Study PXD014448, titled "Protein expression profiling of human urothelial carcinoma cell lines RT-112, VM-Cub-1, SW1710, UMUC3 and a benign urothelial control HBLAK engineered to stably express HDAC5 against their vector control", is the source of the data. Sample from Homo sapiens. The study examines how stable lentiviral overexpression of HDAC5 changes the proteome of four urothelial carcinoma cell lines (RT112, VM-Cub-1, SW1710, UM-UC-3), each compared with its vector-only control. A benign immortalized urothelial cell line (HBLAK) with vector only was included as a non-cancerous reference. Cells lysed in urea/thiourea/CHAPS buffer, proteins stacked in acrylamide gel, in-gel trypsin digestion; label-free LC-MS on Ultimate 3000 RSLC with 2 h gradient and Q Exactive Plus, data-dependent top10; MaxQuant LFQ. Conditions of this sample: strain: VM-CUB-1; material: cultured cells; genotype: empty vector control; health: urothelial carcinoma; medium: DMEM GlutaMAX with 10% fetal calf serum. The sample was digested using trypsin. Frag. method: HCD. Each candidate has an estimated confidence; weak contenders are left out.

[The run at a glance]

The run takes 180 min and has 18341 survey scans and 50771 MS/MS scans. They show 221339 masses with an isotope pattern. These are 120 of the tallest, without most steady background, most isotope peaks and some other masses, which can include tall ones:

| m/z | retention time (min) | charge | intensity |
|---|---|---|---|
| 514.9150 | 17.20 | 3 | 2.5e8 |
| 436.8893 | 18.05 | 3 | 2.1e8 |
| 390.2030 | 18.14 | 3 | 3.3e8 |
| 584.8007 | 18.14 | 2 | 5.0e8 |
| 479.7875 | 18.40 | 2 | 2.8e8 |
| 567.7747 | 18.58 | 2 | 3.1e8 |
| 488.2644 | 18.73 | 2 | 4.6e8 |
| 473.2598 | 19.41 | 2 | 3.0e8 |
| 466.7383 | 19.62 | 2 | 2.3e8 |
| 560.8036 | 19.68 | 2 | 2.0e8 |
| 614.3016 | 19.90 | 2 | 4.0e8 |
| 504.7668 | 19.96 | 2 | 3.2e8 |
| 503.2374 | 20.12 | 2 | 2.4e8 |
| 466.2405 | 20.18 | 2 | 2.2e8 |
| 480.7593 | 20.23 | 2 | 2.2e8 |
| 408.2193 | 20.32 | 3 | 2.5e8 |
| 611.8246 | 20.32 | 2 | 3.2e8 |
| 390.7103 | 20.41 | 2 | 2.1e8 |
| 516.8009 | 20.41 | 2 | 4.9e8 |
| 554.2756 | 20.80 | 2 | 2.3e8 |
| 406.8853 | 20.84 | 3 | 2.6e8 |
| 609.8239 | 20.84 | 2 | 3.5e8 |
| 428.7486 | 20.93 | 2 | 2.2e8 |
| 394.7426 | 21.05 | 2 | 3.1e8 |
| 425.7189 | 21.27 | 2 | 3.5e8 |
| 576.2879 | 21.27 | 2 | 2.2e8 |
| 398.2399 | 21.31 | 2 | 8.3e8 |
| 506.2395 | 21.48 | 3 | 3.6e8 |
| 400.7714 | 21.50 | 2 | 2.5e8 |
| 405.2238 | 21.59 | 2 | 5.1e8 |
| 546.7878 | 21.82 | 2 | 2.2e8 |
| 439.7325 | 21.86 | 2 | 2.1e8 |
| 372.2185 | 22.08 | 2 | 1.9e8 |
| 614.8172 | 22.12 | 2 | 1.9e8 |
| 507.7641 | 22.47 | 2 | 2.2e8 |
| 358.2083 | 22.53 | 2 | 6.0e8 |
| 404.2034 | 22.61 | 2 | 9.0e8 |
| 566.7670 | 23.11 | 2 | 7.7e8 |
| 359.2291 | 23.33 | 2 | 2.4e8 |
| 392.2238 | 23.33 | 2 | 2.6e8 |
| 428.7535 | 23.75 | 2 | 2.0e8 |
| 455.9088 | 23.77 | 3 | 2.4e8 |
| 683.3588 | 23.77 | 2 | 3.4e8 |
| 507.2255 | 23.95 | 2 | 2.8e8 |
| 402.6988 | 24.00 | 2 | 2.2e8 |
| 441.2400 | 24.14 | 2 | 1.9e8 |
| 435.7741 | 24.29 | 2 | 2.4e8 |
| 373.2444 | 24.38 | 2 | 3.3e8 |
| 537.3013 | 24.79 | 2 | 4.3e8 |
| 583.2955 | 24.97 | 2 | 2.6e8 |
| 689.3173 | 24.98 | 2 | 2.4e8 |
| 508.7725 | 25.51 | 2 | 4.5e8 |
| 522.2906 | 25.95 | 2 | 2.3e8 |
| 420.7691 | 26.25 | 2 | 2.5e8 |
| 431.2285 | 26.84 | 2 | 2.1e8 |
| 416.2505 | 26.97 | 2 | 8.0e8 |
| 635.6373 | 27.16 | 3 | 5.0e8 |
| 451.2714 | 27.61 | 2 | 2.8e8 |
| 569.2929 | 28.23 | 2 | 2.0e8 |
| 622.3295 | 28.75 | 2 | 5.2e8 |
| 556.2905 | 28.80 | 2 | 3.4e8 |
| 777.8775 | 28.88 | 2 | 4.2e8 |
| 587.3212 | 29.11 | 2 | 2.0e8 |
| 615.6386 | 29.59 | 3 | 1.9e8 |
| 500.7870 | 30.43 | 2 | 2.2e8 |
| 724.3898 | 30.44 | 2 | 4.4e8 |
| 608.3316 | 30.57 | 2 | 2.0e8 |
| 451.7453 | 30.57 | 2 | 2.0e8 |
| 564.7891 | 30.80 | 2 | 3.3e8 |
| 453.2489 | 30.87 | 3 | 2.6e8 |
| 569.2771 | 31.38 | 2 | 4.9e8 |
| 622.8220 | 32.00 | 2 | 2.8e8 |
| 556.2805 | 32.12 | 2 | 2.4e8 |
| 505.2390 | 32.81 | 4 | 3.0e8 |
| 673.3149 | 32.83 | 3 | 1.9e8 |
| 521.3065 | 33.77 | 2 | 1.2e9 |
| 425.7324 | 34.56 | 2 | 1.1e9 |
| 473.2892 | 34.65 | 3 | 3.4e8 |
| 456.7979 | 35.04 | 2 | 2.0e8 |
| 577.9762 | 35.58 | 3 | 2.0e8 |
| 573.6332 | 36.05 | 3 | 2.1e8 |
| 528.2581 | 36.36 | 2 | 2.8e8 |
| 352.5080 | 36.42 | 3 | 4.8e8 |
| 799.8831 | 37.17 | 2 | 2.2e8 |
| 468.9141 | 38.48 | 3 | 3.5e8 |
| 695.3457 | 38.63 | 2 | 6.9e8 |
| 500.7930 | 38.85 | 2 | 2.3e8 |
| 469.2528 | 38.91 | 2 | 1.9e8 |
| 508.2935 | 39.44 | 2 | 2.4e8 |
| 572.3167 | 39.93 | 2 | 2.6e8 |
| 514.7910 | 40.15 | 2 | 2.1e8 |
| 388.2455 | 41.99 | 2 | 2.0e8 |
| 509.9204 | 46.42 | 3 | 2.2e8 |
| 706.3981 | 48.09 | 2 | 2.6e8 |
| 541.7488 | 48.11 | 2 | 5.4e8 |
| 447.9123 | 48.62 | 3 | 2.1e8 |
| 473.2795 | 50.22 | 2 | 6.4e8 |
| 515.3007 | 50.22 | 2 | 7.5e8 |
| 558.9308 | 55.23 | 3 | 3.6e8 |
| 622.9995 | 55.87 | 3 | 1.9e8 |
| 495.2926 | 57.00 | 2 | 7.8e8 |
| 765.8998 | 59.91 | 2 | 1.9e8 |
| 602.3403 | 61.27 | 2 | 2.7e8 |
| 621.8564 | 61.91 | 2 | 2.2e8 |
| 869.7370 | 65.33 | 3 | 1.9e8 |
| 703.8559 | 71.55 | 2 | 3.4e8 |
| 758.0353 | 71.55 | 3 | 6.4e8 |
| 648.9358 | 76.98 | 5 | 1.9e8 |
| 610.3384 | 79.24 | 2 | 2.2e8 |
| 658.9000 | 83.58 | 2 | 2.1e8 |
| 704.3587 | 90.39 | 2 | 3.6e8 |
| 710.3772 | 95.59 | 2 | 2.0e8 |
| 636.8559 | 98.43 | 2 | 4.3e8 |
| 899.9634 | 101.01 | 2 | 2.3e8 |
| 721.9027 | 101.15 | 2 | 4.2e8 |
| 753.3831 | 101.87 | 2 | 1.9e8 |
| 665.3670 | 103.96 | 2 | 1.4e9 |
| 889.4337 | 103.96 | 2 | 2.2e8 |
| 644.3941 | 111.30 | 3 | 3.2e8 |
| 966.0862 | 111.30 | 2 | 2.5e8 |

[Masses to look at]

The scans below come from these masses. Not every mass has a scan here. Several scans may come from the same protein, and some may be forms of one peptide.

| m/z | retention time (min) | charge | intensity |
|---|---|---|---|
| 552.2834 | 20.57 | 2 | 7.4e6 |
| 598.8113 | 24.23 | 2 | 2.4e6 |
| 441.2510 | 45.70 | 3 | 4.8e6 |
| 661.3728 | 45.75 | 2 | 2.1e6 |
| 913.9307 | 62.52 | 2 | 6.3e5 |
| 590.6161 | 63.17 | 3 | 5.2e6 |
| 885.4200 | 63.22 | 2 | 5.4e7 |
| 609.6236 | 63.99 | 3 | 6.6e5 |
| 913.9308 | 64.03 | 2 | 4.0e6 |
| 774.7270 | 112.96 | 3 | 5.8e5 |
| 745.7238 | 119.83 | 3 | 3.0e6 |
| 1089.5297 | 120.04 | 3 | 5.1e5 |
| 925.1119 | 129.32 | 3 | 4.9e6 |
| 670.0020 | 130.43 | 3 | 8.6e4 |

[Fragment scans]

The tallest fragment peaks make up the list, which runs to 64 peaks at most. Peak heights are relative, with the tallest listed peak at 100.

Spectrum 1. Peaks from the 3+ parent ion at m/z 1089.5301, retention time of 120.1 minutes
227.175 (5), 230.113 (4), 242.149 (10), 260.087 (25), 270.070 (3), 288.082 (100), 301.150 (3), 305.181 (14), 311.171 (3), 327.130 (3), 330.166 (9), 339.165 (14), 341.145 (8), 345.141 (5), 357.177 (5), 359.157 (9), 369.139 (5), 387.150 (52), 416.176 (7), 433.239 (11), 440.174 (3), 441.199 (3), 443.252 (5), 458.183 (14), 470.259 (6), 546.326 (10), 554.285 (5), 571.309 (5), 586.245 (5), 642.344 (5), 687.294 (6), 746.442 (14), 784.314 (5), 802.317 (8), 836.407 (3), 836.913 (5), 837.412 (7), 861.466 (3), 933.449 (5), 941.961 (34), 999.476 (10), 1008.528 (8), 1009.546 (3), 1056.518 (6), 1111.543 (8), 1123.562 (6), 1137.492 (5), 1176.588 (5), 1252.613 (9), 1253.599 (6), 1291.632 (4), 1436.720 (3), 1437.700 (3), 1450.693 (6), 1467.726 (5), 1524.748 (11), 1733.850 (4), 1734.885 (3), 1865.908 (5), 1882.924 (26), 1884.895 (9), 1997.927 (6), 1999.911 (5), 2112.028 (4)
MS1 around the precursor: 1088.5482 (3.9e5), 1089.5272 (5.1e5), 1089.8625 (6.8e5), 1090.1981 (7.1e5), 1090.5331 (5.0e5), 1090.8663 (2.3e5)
Identified fragments:
y3: 305.18
y4: 433.24
y5: 546.33
y7: 746.44
y8: 861.47
y9: 1008.53
y10: 1123.56
y11: 1252.61
y13: 1467.73
y14: 1524.75
y15 2+: 836.41
y17: 1882.92
y17 2+: 941.96
y18: 1997.93
y18 2+: 999.48
y21 2+: 1176.59
b2: 288.08
b3: 387.15
b4: 458.18
b5: 586.25
b6: 687.29
b7: 802.32
y13-NH3: 1450.69
y17-NH3: 1865.91
y17-NH3 2+: 933.45
y20-NH3 2+: 1111.54
b2-H2O: 270.07
b3-H2O: 369.14
b4-H2O: 440.17
b7-H2O: 784.31
a2: 260.09
a3: 359.16
internal LL: 227.18
internal QT: 230.11
internal LQ: 242.15
internal AQT: 301.15
internal DPN: 327.13
internal TDL: 330.17
internal QTD: 345.14
internal QID: 357.18
internal AQTD: 416.18
internal TDLL: 443.25
internal DLLQ: 470.26
y15 2+ iso1: 836.91
y15 2+ iso2: 837.41
Proposed peptide: (cam)-DDVAQTDLLQIDPNFGSKEDFDSLLQSAK, likely, 75%
From: Amino acid transporter heavy chain SLC3A2 (SLC3A2, P08195), if the peptide is right

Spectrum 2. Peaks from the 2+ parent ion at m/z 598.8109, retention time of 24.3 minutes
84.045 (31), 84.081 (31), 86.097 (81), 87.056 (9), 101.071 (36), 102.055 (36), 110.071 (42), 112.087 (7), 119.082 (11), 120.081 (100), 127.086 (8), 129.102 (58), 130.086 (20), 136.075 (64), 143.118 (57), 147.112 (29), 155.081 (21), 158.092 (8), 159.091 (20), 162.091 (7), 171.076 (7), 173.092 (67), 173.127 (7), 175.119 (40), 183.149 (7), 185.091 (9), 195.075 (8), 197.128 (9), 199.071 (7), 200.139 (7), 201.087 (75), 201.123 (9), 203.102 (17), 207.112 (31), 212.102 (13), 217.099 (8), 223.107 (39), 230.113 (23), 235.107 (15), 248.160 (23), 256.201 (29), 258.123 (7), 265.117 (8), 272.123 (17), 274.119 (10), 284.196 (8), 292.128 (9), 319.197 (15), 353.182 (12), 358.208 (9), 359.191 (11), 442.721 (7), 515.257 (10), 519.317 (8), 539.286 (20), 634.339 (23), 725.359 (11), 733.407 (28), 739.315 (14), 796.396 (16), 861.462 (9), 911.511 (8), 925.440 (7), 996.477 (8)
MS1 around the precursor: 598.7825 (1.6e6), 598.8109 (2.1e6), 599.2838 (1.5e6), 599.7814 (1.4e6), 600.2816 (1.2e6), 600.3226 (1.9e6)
Identified fragments:
y1: 147.11
y2: 248.16
y3: 319.20
y5: 519.32
y6: 634.34
y7: 733.41
y8: 861.46
b2: 235.11
y1-H2O: 129.10
y1-NH3: 130.09
b2-H2O: 217.10
a2: 207.11
Imm-Q-NH3: 84.05
Imm-K-NH3: 84.08
Imm-Q: 101.07
Imm-F: 120.08
Proposed peptide: FSTQVDTVATK, near certain, 99%
From: Amino acid transporter heavy chain SLC3A2 (SLC3A2, P08195)

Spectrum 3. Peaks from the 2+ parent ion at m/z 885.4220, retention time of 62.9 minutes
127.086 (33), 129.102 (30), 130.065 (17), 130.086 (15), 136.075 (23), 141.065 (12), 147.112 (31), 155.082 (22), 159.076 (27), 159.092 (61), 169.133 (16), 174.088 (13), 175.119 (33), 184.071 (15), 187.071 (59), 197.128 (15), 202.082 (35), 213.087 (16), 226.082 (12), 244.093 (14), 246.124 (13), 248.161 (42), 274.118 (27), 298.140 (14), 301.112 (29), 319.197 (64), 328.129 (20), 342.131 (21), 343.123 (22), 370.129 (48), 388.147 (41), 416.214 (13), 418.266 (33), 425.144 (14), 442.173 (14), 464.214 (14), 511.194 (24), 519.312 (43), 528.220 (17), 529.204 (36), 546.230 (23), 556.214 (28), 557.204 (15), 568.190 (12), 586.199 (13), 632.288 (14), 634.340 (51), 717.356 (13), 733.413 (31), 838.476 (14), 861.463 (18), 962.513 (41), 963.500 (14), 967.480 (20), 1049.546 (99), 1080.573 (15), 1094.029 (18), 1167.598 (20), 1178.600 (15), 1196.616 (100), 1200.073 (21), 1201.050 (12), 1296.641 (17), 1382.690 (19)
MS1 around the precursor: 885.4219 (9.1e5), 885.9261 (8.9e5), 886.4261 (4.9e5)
Compared with scan 2, this peptide measures about 573.22 Da heavier. Recurring here: scan 2's y1, y2, y3, y5, y6, y7 and y8.
Identified fragments:
y1: 147.11
y2: 248.16
y3: 319.20
y4: 418.27
y5: 519.31
y6: 634.34
y7: 733.41
y8: 861.46
y9: 962.51
y10: 1049.55
y11: 1196.62
y12: 1382.69
b2: 187.07
b3: 301.11
b4: 388.15
y1-H2O: 129.10
y1-NH3: 130.09
y11-H2O: 1178.60
b5-H2O: 556.21
b5-NH3: 557.20
a2: 159.08
internal NS-CO: 174.09
internal NS-H2O: 184.07
internal NS: 202.08
internal EN-H2O: 226.08
internal EN: 244.09
internal SW-CO: 246.12
internal SW: 274.12
internal STQV: 416.21
internal FSTQ: 464.21
Imm-W: 159.09
Proposed peptide: GENSWFSTQVDTVATK, near certain, 99%
From: Amino acid transporter heavy chain SLC3A2 (SLC3A2, P08195)

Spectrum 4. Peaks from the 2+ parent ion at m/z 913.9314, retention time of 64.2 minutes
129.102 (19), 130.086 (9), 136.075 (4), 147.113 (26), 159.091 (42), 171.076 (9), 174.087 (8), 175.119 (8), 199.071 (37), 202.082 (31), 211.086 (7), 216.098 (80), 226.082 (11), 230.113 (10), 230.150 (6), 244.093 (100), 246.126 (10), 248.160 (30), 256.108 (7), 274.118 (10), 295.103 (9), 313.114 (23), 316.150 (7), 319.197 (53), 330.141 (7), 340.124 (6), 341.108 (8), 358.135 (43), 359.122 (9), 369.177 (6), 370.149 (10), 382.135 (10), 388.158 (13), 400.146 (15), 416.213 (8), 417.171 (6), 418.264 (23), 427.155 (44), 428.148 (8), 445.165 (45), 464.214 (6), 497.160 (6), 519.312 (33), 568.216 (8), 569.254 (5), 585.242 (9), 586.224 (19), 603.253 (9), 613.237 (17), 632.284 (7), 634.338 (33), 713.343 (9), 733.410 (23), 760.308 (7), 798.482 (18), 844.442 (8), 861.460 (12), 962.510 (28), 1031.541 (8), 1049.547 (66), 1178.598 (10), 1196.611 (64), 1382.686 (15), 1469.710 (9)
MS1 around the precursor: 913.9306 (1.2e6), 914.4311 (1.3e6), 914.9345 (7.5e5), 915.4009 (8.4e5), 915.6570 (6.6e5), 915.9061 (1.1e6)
Compared with scan 3, this peptide measures about 57.02 Da heavier. Recurring here: that scan's y5, y6, y7, y8, y9, y10, y11 and y12. Shifted by that mass: that scan's b2 to 244.09, b3 to 358.14, b4 to 445.17.
Identified fragments:
y1: 147.11
y2: 248.16
y3: 319.20
y4: 418.26
y5: 519.31
y6: 634.34
y7: 733.41
y8: 861.46
y9: 962.51
y10: 1049.55
y11: 1196.61
y12: 1382.69
y13: 1469.71
b2: 244.09
b3: 358.14
b4: 445.17
y1-H2O: 129.10
y1-NH3: 130.09
y2-H2O: 230.15
y8-NH3: 844.44
y10-H2O: 1031.54
y11-H2O: 1178.60
b2-H2O: 226.08
b3-H2O: 340.12
b3-NH3: 341.11
b4-H2O: 427.16
b5-H2O: 613.24
b6-H2O: 760.31
a2: 216.10
a3: 330.14
a4: 417.17
internal NS-CO: 174.09
internal NS: 202.08
internal TQ: 230.11
internal SW-H2O: 256.11
internal SW: 274.12
internal VDT: 316.15
internal NSW-H2O: 370.15
internal NSW: 388.16
internal STQV: 416.21
internal FSTQ: 464.21
Imm-W: 159.09
Proposed peptide: (cam)-GENSWFSTQVDTVATK, likely, 70%
From: Amino acid transporter heavy chain SLC3A2 (SLC3A2, P08195), if the peptide is right

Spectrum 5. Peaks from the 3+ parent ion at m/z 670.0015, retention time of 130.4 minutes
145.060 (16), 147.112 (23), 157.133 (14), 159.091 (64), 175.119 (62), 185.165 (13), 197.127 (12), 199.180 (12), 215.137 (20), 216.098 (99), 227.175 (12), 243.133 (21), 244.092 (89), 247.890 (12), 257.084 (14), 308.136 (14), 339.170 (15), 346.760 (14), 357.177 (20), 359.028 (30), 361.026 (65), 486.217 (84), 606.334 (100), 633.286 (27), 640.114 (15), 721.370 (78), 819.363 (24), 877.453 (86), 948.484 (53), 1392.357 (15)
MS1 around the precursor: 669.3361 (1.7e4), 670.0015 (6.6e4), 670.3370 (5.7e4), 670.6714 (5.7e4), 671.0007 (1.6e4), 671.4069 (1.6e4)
Identified fragments:
y1: 175.12
y5: 606.33
y6: 721.37
y8: 877.45
y9: 948.48
b2: 244.09
b3: 357.18
b4: 486.22
b5: 633.29
b6: 819.36
b3-H2O: 339.17
a1: 145.06
a2: 216.10
internal LE-CO: 215.14
internal LE: 243.13
Imm-W: 159.09
Proposed peptide: (cam)-DALEFWLQAGVDGFQVR, likely, 70%
From: Amino acid transporter heavy chain SLC3A2 (SLC3A2, P08195), if the peptide is right

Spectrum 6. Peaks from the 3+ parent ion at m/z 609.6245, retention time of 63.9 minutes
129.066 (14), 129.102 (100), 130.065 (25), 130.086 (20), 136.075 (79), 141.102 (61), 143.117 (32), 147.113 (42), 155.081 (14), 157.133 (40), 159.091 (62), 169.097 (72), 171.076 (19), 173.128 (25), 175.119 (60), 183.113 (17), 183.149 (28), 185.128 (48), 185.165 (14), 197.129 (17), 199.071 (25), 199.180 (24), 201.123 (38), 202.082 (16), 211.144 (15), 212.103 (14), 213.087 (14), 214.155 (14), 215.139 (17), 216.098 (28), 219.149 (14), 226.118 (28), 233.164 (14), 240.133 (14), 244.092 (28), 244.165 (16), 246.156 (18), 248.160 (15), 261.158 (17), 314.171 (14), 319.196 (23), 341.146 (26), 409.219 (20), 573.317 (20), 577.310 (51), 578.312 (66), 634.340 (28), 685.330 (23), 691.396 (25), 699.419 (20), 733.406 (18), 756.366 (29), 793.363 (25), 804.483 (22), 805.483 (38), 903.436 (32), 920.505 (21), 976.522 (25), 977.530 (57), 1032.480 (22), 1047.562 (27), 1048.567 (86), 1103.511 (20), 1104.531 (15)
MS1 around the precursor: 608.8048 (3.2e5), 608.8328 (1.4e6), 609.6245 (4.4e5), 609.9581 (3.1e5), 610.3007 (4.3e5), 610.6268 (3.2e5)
Identified fragments:
y1: 147.11
y2: 248.16
y3: 319.20
y6: 634.34
y7: 733.41
b2: 244.09
y1-H2O: 129.10
y1-NH3: 130.09
y4-NH3 2+: 201.12
a2: 216.10
Imm-W: 159.09
Proposed peptide: (cam)-GENSWFSTQVDTVATK, long shot, 35%
From: Amino acid transporter heavy chain SLC3A2 (SLC3A2, P08195), if the peptide is right

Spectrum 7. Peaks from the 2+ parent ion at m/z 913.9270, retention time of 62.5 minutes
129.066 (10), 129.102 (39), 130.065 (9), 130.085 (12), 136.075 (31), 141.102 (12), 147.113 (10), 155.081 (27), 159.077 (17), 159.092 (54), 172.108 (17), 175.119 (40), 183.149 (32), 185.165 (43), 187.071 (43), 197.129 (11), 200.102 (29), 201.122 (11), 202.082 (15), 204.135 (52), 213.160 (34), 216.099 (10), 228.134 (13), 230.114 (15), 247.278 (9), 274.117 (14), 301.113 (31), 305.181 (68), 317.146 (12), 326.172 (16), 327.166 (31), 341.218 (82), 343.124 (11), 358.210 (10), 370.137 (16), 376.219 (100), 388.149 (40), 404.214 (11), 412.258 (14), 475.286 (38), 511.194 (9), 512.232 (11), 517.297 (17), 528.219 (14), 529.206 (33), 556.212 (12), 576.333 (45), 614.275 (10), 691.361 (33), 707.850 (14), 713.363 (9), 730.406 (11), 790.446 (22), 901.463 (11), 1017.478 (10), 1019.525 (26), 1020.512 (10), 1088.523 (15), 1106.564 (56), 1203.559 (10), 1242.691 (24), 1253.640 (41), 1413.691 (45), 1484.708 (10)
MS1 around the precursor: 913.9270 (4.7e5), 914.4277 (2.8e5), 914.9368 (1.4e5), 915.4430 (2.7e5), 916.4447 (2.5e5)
Identified fragments: no assignments
Proposed peptide: unassigned

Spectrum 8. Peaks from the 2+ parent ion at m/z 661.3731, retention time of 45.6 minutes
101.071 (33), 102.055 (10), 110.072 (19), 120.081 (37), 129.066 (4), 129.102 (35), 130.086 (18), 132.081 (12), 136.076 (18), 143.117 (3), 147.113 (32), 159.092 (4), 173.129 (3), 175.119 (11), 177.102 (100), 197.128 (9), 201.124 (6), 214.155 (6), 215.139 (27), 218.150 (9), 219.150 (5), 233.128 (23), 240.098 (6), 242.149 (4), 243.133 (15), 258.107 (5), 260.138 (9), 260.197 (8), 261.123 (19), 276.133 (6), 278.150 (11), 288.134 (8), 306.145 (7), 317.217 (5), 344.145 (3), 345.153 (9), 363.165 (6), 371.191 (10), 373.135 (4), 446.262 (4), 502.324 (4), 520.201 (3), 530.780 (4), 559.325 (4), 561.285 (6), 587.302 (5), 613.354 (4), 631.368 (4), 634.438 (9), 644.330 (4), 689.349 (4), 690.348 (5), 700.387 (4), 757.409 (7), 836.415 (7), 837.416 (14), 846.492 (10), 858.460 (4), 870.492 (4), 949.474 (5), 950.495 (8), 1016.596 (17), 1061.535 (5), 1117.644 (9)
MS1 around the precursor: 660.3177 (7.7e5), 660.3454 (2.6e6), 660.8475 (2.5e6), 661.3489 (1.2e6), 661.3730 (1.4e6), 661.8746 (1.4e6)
Identified fragments:
y1: 147.11
y2: 260.20
y4: 502.32
y5: 631.37
y7: 846.49
y9: 1016.60
y10: 1117.64
y10 2+: 559.33
b2: 306.15
b3: 363.17
y1-H2O: 129.10
y1-NH3: 130.09
y5-H2O: 613.35
b2-H2O: 288.13
b3-H2O: 345.15
a1: 177.10
a2: 278.15
internal LS-CO: 173.13
internal LS: 201.12
internal EL-CO: 215.14
internal EL: 243.13
Imm-E: 102.06
Imm-F: 120.08
Proposed peptide: (cam)-FTGLSKEELLK, very likely, 85%
From: Amino acid transporter heavy chain SLC3A2 (SLC3A2, P08195)

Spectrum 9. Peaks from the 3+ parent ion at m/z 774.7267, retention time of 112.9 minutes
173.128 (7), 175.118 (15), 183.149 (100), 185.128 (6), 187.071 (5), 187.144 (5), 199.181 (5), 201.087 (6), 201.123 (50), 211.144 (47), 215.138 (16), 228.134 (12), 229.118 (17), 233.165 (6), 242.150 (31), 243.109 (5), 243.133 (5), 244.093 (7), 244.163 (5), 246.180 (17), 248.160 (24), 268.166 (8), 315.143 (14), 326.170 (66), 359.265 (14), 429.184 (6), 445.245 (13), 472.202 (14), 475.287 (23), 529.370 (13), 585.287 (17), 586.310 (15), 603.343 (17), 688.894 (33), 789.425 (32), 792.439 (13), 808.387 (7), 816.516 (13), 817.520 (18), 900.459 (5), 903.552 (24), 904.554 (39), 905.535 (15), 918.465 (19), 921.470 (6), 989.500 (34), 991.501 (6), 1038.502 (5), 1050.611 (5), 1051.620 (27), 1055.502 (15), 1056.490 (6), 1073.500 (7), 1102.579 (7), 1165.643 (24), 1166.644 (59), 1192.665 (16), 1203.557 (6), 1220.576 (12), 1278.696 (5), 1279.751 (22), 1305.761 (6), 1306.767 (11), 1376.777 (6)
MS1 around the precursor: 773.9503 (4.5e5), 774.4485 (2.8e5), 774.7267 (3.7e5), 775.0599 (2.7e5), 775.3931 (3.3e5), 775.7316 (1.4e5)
Identified fragments:
y2: 248.16
y4: 475.29
y5: 603.34
y6: 789.43
y7: 918.47
y8: 989.50
y9: 1102.58
b2: 229.12
b4: 472.20
b5: 585.29
b10: 1073.50
b11: 1220.58
y7-H2O: 900.46
b10-H2O: 1055.50
b10-NH3: 1056.49
b11-NH3: 1203.56
a2: 201.12
internal WQN: 429.18
Proposed peptide: DIENLKDASSFLAEWQNITK, near certain, 99%
From: Amino acid transporter heavy chain SLC3A2 (SLC3A2, P08195)

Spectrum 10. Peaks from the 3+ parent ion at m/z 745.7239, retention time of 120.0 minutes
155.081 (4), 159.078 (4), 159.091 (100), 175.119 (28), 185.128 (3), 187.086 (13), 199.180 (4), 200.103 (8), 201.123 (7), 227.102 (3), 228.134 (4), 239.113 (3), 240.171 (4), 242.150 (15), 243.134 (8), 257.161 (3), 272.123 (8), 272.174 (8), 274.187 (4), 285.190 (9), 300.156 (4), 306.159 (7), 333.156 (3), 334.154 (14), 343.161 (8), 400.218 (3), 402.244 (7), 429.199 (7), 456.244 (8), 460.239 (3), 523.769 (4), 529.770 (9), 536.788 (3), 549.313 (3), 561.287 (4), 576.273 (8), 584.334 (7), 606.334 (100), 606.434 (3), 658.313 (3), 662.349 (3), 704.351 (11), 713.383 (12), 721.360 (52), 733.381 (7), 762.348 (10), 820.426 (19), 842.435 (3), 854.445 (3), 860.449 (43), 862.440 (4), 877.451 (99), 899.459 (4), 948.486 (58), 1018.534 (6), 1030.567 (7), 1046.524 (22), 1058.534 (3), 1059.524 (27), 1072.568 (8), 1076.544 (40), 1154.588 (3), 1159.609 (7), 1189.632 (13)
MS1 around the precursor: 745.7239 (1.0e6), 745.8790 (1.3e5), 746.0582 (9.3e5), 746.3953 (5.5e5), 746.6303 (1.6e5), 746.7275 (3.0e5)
Identified fragments:
y1: 175.12
y2: 274.19
y3: 402.24
y4: 549.31
y5: 606.33
y6: 721.36
y7: 820.43
y8: 877.45
y9: 948.49
y10: 1076.54
y11: 1189.63
b2: 285.19
b3: 400.22
b5: 584.33
b6: 713.38
b7: 860.45
b8: 1046.52
b8 2+: 523.77
b9: 1159.61
y2-NH3: 257.16
y10-H2O: 1058.53
y10-NH3: 1059.52
y10-H2O 2+: 529.77
b7-H2O: 842.44
a8: 1018.53
internal AL: 185.13
internal QA: 200.10
internal QV: 228.13
internal LQ: 242.15
internal LE: 243.13
internal GVD: 272.12
internal DAL: 300.16
internal FW-CO: 306.16
internal GFQ: 333.16
internal FW: 334.15
internal AGVD: 343.16
internal DALE: 429.20
Imm-W: 159.09
Proposed peptide: (cam)-VKDALEFWLQAGVDGFQVR, toss-up, 55%; VK(cam)DALEFWLQAGVDGFQVR, long shot, 15%
Positional isomers that this scan does not fully resolve.
From: Amino acid transporter heavy chain SLC3A2 (SLC3A2, P08195), if the peptide is right

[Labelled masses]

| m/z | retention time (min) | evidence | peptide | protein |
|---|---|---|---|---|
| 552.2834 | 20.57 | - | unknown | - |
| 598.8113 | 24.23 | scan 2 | FSTQVDTVATK | SLC3A2 |
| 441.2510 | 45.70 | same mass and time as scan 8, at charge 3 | (cam)-FTGLSKEELLK | SLC3A2 |
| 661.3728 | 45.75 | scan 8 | (cam)-FTGLSKEELLK | SLC3A2 |
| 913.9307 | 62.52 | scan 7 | unknown | - |
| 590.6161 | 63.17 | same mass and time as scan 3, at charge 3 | GENSWFSTQVDTVATK | SLC3A2 |
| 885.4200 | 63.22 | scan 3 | GENSWFSTQVDTVATK | SLC3A2 |
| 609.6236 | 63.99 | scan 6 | (cam)-GENSWFSTQVDTVATK (only a guess) | SLC3A2, if the peptide is right |
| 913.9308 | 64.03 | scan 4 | (cam)-GENSWFSTQVDTVATK (uncertain) | SLC3A2, if the peptide is right |
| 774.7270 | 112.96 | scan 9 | DIENLKDASSFLAEWQNITK | SLC3A2 |
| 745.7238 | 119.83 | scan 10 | (cam)-VKDALEFWLQAGVDGFQVR (uncertain) | SLC3A2, if the peptide is right |
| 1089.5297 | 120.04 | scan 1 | (cam)-DDVAQTDLLQIDPNFGSKEDFDSLLQSAK (uncertain) | SLC3A2, if the peptide is right |
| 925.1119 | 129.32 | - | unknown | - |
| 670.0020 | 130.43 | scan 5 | (cam)-DALEFWLQAGVDGFQVR (uncertain) | SLC3A2, if the peptide is right |

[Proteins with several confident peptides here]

- Scans 2, 3, 8 and 9: 4 peptides of Amino acid transporter heavy chain SLC3A2 (SLC3A2, P08195). These scans cover residues 161-171, 314-329 and 349-368 of its 630 residues. Scans 1, 4, 5, 6 and 10 may belong here too.